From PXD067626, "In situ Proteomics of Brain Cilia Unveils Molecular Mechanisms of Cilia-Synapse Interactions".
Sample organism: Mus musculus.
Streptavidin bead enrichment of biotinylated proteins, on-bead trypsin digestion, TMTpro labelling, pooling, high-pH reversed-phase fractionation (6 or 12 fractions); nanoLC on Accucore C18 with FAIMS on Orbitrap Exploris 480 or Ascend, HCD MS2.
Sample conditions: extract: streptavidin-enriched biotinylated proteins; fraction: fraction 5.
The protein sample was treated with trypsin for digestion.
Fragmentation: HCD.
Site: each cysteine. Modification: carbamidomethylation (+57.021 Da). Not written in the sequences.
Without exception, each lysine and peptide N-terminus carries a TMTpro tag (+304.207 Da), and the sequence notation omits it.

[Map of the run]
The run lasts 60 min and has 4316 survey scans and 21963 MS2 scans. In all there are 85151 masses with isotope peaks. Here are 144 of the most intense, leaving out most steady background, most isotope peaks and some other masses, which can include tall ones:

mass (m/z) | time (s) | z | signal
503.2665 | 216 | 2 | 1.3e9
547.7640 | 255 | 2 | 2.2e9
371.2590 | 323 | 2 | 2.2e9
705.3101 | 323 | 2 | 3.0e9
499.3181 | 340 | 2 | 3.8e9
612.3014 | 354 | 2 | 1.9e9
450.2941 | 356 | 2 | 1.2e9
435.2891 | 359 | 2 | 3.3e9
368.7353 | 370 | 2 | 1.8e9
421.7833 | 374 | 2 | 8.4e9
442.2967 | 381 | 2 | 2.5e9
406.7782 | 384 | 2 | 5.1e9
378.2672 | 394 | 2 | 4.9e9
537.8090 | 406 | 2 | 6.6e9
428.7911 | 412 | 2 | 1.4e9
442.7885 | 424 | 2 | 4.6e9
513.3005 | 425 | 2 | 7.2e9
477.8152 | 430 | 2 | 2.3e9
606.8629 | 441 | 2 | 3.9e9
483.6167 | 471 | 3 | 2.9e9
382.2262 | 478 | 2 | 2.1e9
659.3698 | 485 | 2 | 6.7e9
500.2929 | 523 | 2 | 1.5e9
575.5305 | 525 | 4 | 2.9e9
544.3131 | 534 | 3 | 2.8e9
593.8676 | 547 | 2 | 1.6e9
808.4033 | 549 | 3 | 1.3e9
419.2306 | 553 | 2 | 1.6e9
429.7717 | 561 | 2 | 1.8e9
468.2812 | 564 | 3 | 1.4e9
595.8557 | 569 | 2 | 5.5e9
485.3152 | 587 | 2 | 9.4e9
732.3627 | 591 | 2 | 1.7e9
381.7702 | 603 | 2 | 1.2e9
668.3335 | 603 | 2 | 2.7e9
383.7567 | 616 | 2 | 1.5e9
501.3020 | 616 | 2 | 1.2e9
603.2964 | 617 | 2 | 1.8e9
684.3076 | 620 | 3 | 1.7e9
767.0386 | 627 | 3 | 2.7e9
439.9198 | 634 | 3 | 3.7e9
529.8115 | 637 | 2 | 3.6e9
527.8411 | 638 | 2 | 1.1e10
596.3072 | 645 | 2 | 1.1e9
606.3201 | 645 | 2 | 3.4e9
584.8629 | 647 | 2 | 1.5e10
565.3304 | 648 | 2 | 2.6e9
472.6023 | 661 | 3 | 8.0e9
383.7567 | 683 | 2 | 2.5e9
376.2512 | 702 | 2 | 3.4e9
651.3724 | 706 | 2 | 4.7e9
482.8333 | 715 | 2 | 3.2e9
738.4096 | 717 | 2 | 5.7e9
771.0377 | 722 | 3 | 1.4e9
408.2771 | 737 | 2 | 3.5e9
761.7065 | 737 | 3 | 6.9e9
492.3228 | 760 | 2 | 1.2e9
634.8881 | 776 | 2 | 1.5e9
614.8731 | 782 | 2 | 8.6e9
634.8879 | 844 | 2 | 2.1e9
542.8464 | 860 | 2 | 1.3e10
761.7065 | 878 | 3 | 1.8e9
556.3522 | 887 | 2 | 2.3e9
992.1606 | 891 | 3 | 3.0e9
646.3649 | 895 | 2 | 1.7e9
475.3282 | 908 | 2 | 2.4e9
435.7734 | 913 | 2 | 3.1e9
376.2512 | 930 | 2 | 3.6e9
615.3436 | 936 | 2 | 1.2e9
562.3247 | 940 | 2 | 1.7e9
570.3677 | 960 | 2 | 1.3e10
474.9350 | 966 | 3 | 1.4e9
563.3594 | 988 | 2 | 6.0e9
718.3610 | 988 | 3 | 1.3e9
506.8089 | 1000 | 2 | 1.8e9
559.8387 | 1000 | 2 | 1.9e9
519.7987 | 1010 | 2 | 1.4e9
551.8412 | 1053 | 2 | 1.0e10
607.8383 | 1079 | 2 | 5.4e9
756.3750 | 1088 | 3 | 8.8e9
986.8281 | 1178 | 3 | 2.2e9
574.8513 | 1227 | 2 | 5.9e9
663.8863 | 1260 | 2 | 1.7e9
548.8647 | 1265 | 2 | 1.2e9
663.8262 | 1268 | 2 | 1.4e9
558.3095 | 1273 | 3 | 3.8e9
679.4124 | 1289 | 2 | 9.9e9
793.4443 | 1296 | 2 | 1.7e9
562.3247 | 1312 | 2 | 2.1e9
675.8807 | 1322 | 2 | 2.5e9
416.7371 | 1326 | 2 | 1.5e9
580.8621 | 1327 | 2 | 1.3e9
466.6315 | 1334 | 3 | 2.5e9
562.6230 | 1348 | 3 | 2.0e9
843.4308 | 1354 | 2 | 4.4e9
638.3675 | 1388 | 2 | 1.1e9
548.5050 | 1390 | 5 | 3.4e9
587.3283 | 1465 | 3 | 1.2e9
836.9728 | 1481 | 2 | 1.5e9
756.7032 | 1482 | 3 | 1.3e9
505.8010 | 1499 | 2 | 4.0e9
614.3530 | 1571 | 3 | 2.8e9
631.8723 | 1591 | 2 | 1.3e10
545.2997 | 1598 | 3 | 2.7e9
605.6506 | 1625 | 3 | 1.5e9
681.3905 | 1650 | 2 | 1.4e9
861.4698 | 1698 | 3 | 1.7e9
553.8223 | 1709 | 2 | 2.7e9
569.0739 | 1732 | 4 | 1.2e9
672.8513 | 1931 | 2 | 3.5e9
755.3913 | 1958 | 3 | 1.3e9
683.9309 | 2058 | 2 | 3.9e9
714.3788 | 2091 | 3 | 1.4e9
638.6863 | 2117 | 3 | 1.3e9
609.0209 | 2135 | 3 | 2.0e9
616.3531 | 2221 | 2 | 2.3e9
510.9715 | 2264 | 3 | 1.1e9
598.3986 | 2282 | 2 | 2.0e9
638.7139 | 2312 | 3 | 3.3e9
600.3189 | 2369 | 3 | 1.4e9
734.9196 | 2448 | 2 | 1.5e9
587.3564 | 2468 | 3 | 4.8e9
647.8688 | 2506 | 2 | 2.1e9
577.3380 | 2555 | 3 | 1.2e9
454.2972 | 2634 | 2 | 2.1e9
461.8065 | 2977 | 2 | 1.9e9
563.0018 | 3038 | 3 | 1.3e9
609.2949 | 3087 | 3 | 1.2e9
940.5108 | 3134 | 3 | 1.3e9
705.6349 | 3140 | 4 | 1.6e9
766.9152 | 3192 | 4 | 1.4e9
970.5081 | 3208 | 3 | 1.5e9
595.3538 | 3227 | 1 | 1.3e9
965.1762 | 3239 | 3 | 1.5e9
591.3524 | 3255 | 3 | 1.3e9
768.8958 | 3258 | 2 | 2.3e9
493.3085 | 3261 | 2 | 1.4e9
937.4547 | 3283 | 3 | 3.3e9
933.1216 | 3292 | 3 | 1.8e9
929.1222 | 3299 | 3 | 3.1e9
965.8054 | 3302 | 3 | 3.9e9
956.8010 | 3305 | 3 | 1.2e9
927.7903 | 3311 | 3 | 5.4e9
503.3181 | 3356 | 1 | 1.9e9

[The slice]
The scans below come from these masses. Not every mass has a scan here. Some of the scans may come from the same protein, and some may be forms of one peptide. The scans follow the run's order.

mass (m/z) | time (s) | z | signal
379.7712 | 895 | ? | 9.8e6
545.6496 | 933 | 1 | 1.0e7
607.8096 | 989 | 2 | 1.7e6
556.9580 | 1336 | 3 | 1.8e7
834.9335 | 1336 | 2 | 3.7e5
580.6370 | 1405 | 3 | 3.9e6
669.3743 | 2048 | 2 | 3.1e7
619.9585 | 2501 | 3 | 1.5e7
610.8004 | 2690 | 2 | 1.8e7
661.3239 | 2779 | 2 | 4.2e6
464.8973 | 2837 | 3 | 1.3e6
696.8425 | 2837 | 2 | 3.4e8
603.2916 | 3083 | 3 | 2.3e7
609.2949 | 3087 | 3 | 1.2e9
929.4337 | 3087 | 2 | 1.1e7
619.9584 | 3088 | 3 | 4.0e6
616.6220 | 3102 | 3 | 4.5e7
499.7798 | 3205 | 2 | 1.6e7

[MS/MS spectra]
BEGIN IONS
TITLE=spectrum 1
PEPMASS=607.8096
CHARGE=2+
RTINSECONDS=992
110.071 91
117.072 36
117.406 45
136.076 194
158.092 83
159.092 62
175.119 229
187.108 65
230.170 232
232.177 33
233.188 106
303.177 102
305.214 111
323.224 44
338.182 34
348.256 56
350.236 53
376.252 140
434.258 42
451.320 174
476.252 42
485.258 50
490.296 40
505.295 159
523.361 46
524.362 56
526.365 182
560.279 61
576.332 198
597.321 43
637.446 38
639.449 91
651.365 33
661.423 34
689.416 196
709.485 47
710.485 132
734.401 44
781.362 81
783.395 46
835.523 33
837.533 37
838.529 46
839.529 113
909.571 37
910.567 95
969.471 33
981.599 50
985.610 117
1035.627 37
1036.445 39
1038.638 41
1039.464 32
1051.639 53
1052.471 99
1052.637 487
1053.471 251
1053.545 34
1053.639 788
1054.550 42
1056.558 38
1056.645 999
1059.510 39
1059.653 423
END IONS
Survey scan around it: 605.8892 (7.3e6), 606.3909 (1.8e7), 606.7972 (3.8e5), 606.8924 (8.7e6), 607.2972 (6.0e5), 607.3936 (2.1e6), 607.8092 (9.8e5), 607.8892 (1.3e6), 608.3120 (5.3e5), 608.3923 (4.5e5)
Shortlist:
1) EYWEGAR 60%
2) something else 40%
From: Pyruvate carboxylase, mitochondrial (Pc, Q05920), if the peptide is right
Ion assignments:
m/z 175.119: y1
m/z 136.076: Imm-Y
m/z 305.214: intact tag
m/z 303.177: y3
m/z 158.092: y1-NH3
m/z 781.362: y6
m/z 159.092: Imm-W
m/z 783.395: b3
m/z 597.321: b2
m/z 434.258: b1
m/z 969.471: b5

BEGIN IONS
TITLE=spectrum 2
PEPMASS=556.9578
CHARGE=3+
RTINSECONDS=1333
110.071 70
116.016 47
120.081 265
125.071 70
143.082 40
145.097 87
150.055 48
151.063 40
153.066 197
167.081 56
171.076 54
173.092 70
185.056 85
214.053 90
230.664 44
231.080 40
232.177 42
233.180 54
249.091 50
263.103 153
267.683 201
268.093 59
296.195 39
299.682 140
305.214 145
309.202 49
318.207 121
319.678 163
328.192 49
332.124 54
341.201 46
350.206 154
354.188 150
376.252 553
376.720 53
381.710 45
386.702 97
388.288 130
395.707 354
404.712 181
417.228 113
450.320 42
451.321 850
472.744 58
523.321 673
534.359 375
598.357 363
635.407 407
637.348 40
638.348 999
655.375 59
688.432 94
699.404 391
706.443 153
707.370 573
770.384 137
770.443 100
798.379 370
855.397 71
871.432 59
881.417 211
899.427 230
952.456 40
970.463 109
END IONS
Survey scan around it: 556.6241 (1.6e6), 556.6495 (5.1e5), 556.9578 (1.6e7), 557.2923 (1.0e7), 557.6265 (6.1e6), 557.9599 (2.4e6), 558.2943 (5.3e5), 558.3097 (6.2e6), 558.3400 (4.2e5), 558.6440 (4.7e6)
Shortlist:
1) AFDCTATM(ox)K 99%
From: Pyruvate carboxylase, mitochondrial (Pc, Q05920)
Ion assignments:
m/z 638.348: b3
m/z 451.321: y1
m/z 523.321: b2
m/z 376.252: b1
m/z 635.407: y3-CH4SO
m/z 699.404: y3
m/z 534.359: y2-CH4SO
m/z 798.379: b4
m/z 598.357: y2
m/z 120.081: Imm-F
m/z 899.427: b5
m/z 881.417: b5-H2O
m/z 267.683: y2-CH4SO++
m/z 350.206: y3++
m/z 263.103: internal FD
m/z 706.443: y4-CH4SO
m/z 305.214: intact tag
m/z 299.682: y2++
m/z 770.384: a4
m/z 318.207: y3-CH4SO++
m/z 970.463: b6
m/z 770.443: y4
m/z 145.097: internal TA-CO
m/z 173.092: internal TA
m/z 871.432: a5
m/z 376.720: y4-H2O++
m/z 249.091: internal TM(ox)
m/z 341.201: y3-H2O++
m/z 231.080: internal TM(ox)-H2O
m/z 952.456: b6-H2O

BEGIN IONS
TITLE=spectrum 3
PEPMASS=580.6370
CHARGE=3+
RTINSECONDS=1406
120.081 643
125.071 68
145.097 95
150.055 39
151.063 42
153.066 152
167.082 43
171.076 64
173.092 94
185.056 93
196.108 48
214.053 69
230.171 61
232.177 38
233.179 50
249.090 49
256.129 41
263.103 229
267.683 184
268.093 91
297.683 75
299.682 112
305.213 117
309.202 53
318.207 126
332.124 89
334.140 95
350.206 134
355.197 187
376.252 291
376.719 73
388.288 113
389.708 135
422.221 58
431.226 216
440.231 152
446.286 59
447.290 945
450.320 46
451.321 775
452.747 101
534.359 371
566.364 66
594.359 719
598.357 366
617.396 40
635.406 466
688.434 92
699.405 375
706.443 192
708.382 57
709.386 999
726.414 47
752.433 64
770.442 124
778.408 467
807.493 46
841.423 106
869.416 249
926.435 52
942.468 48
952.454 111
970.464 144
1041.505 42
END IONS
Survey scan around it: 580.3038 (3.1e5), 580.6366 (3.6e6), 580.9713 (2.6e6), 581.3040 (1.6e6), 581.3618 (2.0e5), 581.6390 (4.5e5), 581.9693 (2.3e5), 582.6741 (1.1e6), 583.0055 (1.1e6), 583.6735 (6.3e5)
Relative to scan 2, the neutral mass is about 71.04 Da heavier. Shared peaks include that scan's b1, y1, y2, y2++, y3, y3++ and y4. Shifted by that mass: scan 2's b2 to 594.359 (b3 here), b3 to 709.386 (b4 here), b4 to 869.416 (b5 here), b5 to 970.464 (b6 here), b6 to 1041.505 (b7 here).
Shortlist:
1) AAFDCTATM(ox)K 99%
From: Pyruvate carboxylase, mitochondrial (Pc, Q05920)
Ion assignments:
m/z 709.386: b4
m/z 447.290: b2
m/z 451.321: y1
m/z 594.359: b3
m/z 120.081: Imm-F
m/z 635.406: y3-CH4SO
m/z 699.405: y3
m/z 534.359: y2-CH4SO
m/z 598.357: y2
m/z 376.252: b1
m/z 869.416: b5
m/z 263.103: internal FD
m/z 706.443: y4-CH4SO
m/z 267.683: y2-CH4SO++
m/z 970.464: b6
m/z 350.206: y3++
m/z 318.207: y3-CH4SO++
m/z 770.442: y4
m/z 305.213: intact tag
m/z 299.682: y2++
m/z 952.454: b6-H2O
m/z 841.423: a5
m/z 334.140: internal AFD
m/z 145.097: internal TA-CO
m/z 173.092: internal TA
m/z 376.719: y4-H2O++
m/z 566.364: a3
m/z 752.433: y4-H2O
m/z 249.090: internal TM(ox)
m/z 942.468: a6
m/z 807.493: y5-CH4SO
m/z 1041.505: b7

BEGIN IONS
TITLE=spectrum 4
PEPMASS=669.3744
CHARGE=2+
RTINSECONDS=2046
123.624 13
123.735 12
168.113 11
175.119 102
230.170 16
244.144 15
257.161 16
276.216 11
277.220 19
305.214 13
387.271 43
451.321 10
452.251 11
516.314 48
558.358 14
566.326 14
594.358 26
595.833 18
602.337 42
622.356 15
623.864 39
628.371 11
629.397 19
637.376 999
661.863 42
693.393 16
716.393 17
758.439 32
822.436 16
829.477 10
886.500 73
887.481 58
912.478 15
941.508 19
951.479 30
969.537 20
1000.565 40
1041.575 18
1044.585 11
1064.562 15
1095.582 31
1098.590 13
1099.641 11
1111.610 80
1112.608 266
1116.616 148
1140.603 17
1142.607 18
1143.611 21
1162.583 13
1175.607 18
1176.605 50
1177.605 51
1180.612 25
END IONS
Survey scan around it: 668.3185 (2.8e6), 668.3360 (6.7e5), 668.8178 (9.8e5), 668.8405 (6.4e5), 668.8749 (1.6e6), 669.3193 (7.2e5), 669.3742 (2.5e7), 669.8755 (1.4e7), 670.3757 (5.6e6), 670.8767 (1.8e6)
Shortlist:
1) M(ox)GLAEELVR 99%
From: Pyruvate carboxylase, mitochondrial (Pc, Q05920)
Ion assignments:
m/z 637.376: p-CH4SO++
m/z 175.119: y1
m/z 886.500: y8
m/z 887.481: b6-CH4SO
m/z 516.314: y4
m/z 387.271: y3
m/z 1000.565: b7-CH4SO
m/z 758.439: b5-CH4SO
m/z 951.479: b6
m/z 594.358: a3
m/z 629.397: b4-CH4SO
m/z 716.393: y6
m/z 822.436: b5
m/z 257.161: y2-NH3
m/z 693.393: b4
m/z 622.356: b3
m/z 1064.562: b7
m/z 558.358: b3-CH4SO
m/z 305.214: intact tag
m/z 452.251: b1
m/z 829.477: y7

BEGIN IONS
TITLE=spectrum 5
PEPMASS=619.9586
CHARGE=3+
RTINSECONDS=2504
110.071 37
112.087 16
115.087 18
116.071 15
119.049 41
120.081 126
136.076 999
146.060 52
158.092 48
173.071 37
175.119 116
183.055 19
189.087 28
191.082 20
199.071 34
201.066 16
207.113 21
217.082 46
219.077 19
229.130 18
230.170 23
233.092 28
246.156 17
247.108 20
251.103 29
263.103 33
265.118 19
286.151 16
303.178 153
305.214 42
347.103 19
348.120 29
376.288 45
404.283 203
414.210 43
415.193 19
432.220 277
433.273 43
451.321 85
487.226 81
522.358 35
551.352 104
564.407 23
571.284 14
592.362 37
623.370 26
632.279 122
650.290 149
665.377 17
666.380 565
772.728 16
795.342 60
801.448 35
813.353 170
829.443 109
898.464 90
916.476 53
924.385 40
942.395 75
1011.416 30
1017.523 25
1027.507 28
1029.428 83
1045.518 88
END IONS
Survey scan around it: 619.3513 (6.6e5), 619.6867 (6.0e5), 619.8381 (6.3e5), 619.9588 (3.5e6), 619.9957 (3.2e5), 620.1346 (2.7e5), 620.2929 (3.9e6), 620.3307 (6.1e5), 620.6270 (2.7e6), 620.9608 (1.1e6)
Shortlist:
1) VFDYSEYW(diox)EGAR 90%
From: Pyruvate carboxylase, mitochondrial (Pc, Q05920)
Ion assignments:
m/z 136.076: Imm-Y
m/z 666.380: b3
m/z 432.220: y4
m/z 404.283: b1
m/z 813.353: y6
m/z 303.178: y3
m/z 650.290: y5
m/z 120.081: Imm-F
m/z 632.279: y5-H2O
m/z 175.119: y1
m/z 829.443: b4
m/z 551.352: b2
m/z 898.464: b5-H2O
m/z 1045.518: b6
m/z 1029.428: y8
m/z 942.395: y7
m/z 795.342: y6-H2O
m/z 916.476: b5
m/z 158.092: y1-NH3
m/z 217.082: internal SE
m/z 376.288: a1
m/z 414.210: y4-H2O
m/z 305.214: intact tag
m/z 924.385: y7-H2O
m/z 801.448: a4
m/z 199.071: internal SE-H2O
m/z 263.103: internal FD
m/z 1011.416: y8-H2O
m/z 348.120: internal W(diox)E
m/z 251.103: internal YS
m/z 233.092: internal YS-H2O
m/z 1027.507: b6-H2O
m/z 189.087: internal SE-CO
m/z 1017.523: a6
m/z 415.193: y4-NH3
m/z 229.130: y2-NH3
m/z 246.156: y2
m/z 286.151: y3-NH3
m/z 112.087: Imm-R-NH3

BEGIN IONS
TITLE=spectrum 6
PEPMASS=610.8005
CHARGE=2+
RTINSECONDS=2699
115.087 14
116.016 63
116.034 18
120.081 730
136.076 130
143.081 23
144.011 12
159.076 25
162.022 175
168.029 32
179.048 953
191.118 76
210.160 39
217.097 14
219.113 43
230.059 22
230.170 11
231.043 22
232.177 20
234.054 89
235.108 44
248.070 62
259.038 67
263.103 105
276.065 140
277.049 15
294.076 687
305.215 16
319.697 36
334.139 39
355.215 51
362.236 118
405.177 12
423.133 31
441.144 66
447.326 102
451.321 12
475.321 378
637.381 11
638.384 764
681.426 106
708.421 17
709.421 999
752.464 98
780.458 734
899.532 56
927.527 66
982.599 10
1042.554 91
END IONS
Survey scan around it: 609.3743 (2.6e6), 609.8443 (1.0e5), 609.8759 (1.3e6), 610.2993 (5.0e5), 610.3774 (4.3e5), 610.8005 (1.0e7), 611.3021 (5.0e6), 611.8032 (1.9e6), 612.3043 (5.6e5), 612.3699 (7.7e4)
Shortlist:
1) GLYAAFDC 99%
From: Pyruvate carboxylase, mitochondrial (Pc, Q05920)
Ion assignments:
m/z 709.421: b4
m/z 179.048: y1
m/z 638.384: b3
m/z 780.458: b5
m/z 120.081: Imm-F
m/z 294.076: y2
m/z 475.321: b2
m/z 276.065: y2-H2O
m/z 136.076: Imm-Y
m/z 362.236: b1
m/z 681.426: a4
m/z 263.103: internal FD
m/z 447.326: a2
m/z 752.464: a5
m/z 1042.554: b7
m/z 191.118: internal AF-CO
m/z 441.144: y3
m/z 927.527: b6
m/z 899.532: a6
m/z 235.108: internal YA
m/z 219.113: internal AF
m/z 334.139: internal AFD
m/z 423.133: y3-H2O
m/z 143.081: internal AA
m/z 305.215: intact tag
m/z 115.087: internal AA-CO
m/z 405.177: internal AAFD

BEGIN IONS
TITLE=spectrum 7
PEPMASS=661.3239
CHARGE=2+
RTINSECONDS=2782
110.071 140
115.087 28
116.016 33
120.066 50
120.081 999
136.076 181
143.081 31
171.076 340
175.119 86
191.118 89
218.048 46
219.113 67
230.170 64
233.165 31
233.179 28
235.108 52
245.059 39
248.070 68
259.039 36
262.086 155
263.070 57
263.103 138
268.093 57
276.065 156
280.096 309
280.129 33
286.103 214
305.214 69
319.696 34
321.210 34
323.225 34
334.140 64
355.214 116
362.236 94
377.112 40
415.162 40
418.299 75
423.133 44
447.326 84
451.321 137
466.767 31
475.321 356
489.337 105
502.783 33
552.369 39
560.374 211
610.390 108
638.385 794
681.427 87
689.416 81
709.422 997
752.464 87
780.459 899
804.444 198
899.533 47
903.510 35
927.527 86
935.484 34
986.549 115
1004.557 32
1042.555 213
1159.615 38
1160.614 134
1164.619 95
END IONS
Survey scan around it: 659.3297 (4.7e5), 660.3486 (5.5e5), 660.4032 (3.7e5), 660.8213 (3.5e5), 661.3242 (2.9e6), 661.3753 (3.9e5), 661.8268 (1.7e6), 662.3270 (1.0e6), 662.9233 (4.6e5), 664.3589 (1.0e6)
Against scan 6, the neutral mass is about 101.05 Da heavier. Shared peaks include that scan's b1, b2, b3, b4, b5, b6 and b7. Shifted by that mass: scan 6's y1 to 280.096 (y2 here).
Shortlist:
1) GLYAAFDCT 99%
From: Pyruvate carboxylase, mitochondrial (Pc, Q05920)
Ion assignments:
m/z 120.081: Imm-F
m/z 709.422: b4
m/z 780.459: b5
m/z 638.385: b3
m/z 475.321: b2
m/z 280.096: y2
m/z 1042.555: b7
m/z 136.076: Imm-Y
m/z 276.065: internal DC
m/z 262.086: y2-H2O
m/z 263.103: internal FD
m/z 610.390: a3
m/z 362.236: b1
m/z 191.118: internal AF-CO
m/z 681.427: a4
m/z 752.464: a5
m/z 927.527: b6
m/z 447.326: a2
m/z 305.214: intact tag
m/z 248.070: internal DC-CO
m/z 219.113: internal AF
m/z 334.140: internal AFD
m/z 235.108: internal YA
m/z 120.066: y1
m/z 899.533: a6
m/z 423.133: internal FDC
m/z 377.112: y3-H2O
m/z 143.081: internal AA
m/z 115.087: internal AA-CO

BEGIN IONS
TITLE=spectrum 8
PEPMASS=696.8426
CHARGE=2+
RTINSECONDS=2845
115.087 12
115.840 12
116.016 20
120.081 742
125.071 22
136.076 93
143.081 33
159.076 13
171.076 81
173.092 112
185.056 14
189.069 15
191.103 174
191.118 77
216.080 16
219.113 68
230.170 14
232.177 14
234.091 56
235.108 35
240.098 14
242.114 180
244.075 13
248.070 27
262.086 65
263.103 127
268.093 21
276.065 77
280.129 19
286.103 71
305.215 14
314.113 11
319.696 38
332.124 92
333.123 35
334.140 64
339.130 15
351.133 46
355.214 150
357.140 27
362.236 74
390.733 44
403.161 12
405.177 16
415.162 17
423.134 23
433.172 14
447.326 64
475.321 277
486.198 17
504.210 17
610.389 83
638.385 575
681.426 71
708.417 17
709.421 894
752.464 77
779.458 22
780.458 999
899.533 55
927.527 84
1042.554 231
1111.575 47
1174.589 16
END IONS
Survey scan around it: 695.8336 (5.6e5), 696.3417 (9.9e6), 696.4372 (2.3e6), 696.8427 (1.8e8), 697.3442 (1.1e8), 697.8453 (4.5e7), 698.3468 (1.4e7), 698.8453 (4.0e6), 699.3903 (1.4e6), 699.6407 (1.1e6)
Compared with scan 7, the neutral mass is about 71.04 Da heavier. The peaks in common include that scan's b1, b2, b3, b4, b5, b6 and b7. Moved by the same mass: that scan's y1 to 191.103 (y2 here), y2 to 351.133 (y3 here).
Shortlist:
1) GLYAAFDCTA 99%
From: Pyruvate carboxylase, mitochondrial (Pc, Q05920)
Ion assignments:
m/z 780.458: b5
m/z 709.421: b4
m/z 120.081: Imm-F
m/z 638.385: b3
m/z 475.321: b2
m/z 1042.554: b7
m/z 191.103: y2
m/z 263.103: internal FD
m/z 173.092: y2-H2O
m/z 136.076: Imm-Y
m/z 927.527: b6
m/z 610.389: a3
m/z 752.464: a5
m/z 191.118: internal AF-CO
m/z 276.065: internal DC
m/z 362.236: b1
m/z 681.426: a4
m/z 219.113: internal AF
m/z 262.086: internal CT
m/z 447.326: a2
m/z 334.140: internal AFD
m/z 234.091: internal CT-CO
m/z 899.533: a6
m/z 351.133: y3
m/z 235.108: internal YA
m/z 333.123: y3-H2O
m/z 143.081: internal AA
m/z 248.070: internal DC-CO
m/z 423.134: internal FDC
m/z 405.177: internal AAFD
m/z 305.215: intact tag
m/z 244.075: internal CT-H2O
m/z 115.087: internal AA-CO

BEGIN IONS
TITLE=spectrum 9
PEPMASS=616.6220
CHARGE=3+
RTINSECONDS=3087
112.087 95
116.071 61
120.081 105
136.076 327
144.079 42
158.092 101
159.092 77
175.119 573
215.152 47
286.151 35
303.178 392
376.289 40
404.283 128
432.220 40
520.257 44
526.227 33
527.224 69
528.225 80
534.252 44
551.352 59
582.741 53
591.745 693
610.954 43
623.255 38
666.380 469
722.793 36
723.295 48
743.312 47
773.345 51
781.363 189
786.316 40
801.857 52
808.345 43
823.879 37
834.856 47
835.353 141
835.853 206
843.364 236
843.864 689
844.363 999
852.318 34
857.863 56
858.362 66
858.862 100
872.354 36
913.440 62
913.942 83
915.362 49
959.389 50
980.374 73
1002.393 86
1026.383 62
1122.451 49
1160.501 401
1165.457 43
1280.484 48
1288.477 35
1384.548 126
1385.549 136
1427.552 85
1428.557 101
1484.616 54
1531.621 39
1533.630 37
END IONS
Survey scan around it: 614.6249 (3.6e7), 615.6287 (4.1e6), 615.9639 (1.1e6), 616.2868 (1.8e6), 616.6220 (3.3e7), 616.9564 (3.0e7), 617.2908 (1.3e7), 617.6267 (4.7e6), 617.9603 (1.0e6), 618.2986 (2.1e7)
Relative to scan 5, the neutral mass is about 10.01 Da lighter. The peaks in common include scan 5's b1, b2, b3, y1, y3 and y4.
Shortlist:
1) VFDYSEYWEGAR with a sodium ion in place of a proton (+21.982 Da) (unlocalised) 90%
From: Pyruvate carboxylase, mitochondrial (Pc, Q05920)
Ion assignments:
m/z 591.745: y9++
m/z 175.119: y1
m/z 666.380: b3
m/z 303.178: y3
m/z 136.076: Imm-Y
m/z 781.363: y6
m/z 404.283: b1
m/z 120.081: Imm-F
m/z 158.092: y1-NH3
m/z 1428.557: y11-NH3 isotope
m/z 112.087: Imm-R-NH3
m/z 1002.393: y8-NH3
m/z 1427.552: y11-NH3
m/z 159.092: Imm-W
m/z 551.352: b2
m/z 582.741: y9-H2O++
m/z 915.362: y7-NH3
m/z 1280.484: y10-NH3
m/z 723.295: y11++ isotope
m/z 1165.457: y9-NH3
m/z 610.954: p-NH3+++
m/z 432.220: y4
m/z 376.289: a1
m/z 722.793: y11++
m/z 286.151: y3-NH3

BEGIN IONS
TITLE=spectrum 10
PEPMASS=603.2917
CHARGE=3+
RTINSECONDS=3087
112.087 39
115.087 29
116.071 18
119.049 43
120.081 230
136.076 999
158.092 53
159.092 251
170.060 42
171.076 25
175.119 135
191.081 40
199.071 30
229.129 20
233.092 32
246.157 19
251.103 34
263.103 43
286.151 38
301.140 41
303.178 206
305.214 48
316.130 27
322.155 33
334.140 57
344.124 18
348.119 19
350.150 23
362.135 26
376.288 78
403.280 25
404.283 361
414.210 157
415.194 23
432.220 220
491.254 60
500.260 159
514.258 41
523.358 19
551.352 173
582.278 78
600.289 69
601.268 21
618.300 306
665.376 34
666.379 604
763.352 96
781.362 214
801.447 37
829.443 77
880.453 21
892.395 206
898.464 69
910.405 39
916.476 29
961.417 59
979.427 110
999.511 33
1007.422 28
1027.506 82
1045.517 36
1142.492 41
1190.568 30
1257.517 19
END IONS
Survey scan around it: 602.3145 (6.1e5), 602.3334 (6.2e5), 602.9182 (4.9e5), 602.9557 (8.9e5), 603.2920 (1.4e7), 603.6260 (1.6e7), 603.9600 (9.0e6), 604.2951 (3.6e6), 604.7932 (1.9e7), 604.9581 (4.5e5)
Relative to scan 9, this peptide measures about 39.99 Da lighter. Recurring here: that scan's b1, b2, b3, y1, y3, y4 and y6.
Shortlist:
1) VFDYS(-h2o)EYWEGAR 80%
2) VFDYSE(-h2o)YWEGAR 5%
The peaks do not settle the modification site.
From: Pyruvate carboxylase, mitochondrial (Pc, Q05920)
Ion assignments under the best match:
m/z 136.076: Imm-Y
m/z 666.379: b3
m/z 404.283: b1
m/z 618.300: y5
m/z 159.092: Imm-W
m/z 120.081: Imm-F
m/z 432.220: y4
m/z 781.362: y6
m/z 303.178: y3
m/z 892.395: y7-H2O
m/z 551.352: b2
m/z 414.210: y4-H2O
m/z 175.119: y1
m/z 979.427: y8
m/z 763.352: y6-H2O
m/z 1027.506: b6
m/z 376.288: a1
m/z 829.443: b4
m/z 600.289: y5-H2O
m/z 898.464: b5
m/z 961.417: y8-H2O
m/z 158.092: y1-NH3
m/z 305.214: intact tag
m/z 263.103: internal FD
m/z 1142.492: y9
m/z 301.140: y5-NH3++
m/z 112.087: Imm-R-NH3
m/z 910.405: y7
m/z 286.151: y3-NH3
m/z 801.447: a4
m/z 999.511: a6
m/z 322.155: internal YW-CO
m/z 233.092: internal YS(-h2o)
m/z 199.071: internal S(-h2o)E
m/z 1190.568: b7
m/z 316.130: internal WE
m/z 362.135: internal YS(-h2o)E
m/z 171.076: internal S(-h2o)E-CO
m/z 350.150: internal YW
m/z 415.194: y4-NH3
m/z 601.268: y5-NH3
m/z 880.453: b5-H2O
m/z 229.129: y2-NH3
m/z 246.157: y2
m/z 348.119: internal DYS(-h2o)
m/z 523.358: a2
m/z 1257.517: y10
m/z 344.124: internal YS(-h2o)E-H2O

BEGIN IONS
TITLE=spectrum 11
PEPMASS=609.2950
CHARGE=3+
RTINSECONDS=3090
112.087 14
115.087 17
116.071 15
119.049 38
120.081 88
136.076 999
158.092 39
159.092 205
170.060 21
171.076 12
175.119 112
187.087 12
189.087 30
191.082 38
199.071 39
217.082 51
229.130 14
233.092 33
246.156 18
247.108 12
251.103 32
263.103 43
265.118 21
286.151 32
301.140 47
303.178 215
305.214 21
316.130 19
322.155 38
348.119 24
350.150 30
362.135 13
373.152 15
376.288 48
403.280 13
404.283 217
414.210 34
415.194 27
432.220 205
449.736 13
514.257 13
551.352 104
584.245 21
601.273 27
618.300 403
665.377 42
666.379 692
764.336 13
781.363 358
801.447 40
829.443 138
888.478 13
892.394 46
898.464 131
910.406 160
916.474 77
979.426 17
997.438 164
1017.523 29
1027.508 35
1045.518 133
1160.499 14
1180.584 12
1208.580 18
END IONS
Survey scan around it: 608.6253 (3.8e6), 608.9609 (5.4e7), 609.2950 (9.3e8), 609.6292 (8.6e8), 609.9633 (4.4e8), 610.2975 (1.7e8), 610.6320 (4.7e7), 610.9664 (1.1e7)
Relative to scan 9, the neutral mass is about 21.98 Da lighter. The peaks in common include scan 9's b1, b2, b3, y1, y3, y4 and y6.
Shortlist:
1) VFDYSEYWEGAR 99%
From: Pyruvate carboxylase, mitochondrial (Pc, Q05920)
Ion assignments:
m/z 136.076: Imm-Y
m/z 666.379: b3
m/z 618.300: y5
m/z 781.363: y6
m/z 404.283: b1
m/z 303.178: y3
m/z 159.092: Imm-W
m/z 432.220: y4
m/z 997.438: y8
m/z 910.406: y7
m/z 829.443: b4
m/z 1045.518: b6
m/z 898.464: b5-H2O
m/z 175.119: y1
m/z 551.352: b2
m/z 120.081: Imm-F
m/z 916.474: b5
m/z 217.082: internal SE
m/z 376.288: a1
m/z 301.140: y5-NH3++
m/z 892.394: y7-H2O
m/z 263.103: internal FD
m/z 801.447: a4
m/z 158.092: y1-NH3
m/z 199.071: internal SE-H2O
m/z 322.155: internal YW-CO
m/z 1027.508: b6-H2O
m/z 414.210: y4-H2O
m/z 233.092: internal YS-H2O
m/z 251.103: internal YS
m/z 286.151: y3-NH3
m/z 189.087: internal SE-CO
m/z 350.150: internal YW
m/z 1017.523: a6
m/z 601.273: y5-NH3
m/z 415.194: y4-NH3
m/z 305.214: intact tag
m/z 316.130: internal WE
m/z 246.156: y2
m/z 1208.580: b7
m/z 979.426: y8-H2O
m/z 373.152: internal WEG
m/z 112.087: Imm-R-NH3
m/z 1160.499: y9
m/z 229.130: y2-NH3
m/z 764.336: y6-NH3
m/z 888.478: a5
m/z 1180.584: a7

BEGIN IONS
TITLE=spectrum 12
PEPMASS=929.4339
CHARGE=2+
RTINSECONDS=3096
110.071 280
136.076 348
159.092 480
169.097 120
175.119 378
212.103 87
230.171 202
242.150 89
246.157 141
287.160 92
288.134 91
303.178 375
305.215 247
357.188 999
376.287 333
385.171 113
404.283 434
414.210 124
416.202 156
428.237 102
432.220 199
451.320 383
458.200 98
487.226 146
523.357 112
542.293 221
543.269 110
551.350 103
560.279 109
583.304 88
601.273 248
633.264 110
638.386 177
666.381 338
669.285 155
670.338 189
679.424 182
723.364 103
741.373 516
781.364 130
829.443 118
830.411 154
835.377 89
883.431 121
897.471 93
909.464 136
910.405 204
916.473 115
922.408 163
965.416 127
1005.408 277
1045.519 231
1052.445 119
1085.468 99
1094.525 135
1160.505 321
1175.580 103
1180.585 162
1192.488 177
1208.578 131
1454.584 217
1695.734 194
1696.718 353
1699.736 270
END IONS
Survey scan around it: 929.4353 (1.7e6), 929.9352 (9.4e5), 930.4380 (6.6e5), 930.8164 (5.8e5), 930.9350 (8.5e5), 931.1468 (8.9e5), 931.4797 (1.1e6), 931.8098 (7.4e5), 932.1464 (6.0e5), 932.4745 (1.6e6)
The same neutral mass as scan 5, at another charge, but 10 min later. Shared peaks include that scan's b3, b4, b5, b6, y1, y2, y3 and y4.
Shortlist:
1) VFDYSEYW(diox)EGAR 90%
From: Pyruvate carboxylase, mitochondrial (Pc, Q05920)
Ion assignments:
m/z 159.092: Imm-W
m/z 404.283: b1
m/z 175.119: y1
m/z 303.178: y3
m/z 136.076: Imm-Y
m/z 666.381: b3
m/z 376.287: a1
m/z 305.215: intact tag
m/z 1045.519: b6
m/z 1454.584: y11
m/z 432.220: y4
m/z 1192.488: y9
m/z 638.386: a3
m/z 1180.585: a7
m/z 246.157: y2
m/z 1208.578: b7
m/z 414.210: y4-H2O
m/z 829.443: b4
m/z 916.473: b5
m/z 523.357: a2
m/z 633.264: y5-NH3
m/z 551.350: b2

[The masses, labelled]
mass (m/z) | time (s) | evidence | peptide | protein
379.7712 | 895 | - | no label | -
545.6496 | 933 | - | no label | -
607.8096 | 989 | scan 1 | EYWEGAR (uncertain) | Pc, if the peptide is right
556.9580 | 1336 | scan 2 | AFDCTATM(ox)K | Pc
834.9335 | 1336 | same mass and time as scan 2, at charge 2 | AFDCTATM(ox)K | Pc
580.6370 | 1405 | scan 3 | AAFDCTATM(ox)K | Pc
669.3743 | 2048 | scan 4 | M(ox)GLAEELVR | Pc
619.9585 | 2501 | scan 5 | VFDYSEYW(diox)EGAR | Pc
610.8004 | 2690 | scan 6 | GLYAAFDC | Pc
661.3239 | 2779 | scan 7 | GLYAAFDCT | Pc
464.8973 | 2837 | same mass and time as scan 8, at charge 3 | GLYAAFDCTA | Pc
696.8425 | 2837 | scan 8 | GLYAAFDCTA | Pc
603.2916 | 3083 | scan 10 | VFDYS(-h2o)EYWEGAR (site uncertain) | Pc
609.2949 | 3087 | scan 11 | VFDYSEYWEGAR | Pc
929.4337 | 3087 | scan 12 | VFDYSEYW(diox)EGAR | Pc
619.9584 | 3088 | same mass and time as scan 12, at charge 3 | VFDYSEYW(diox)EGAR | Pc
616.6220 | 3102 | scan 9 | VFDYSEYWEGAR plus a sodium ion in place of a proton (+21.982 Da), site not determined | Pc
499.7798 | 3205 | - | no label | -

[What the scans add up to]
- Scans 2, 3, 4, 5, 6, 7, 8, 9, 10, 11 and 12: 7 peptides of Pyruvate carboxylase, mitochondrial (Pc, Q05920). These scans cover residues 724-732 and 831-855 of its 1178 residues. Scan 1 may belong here too.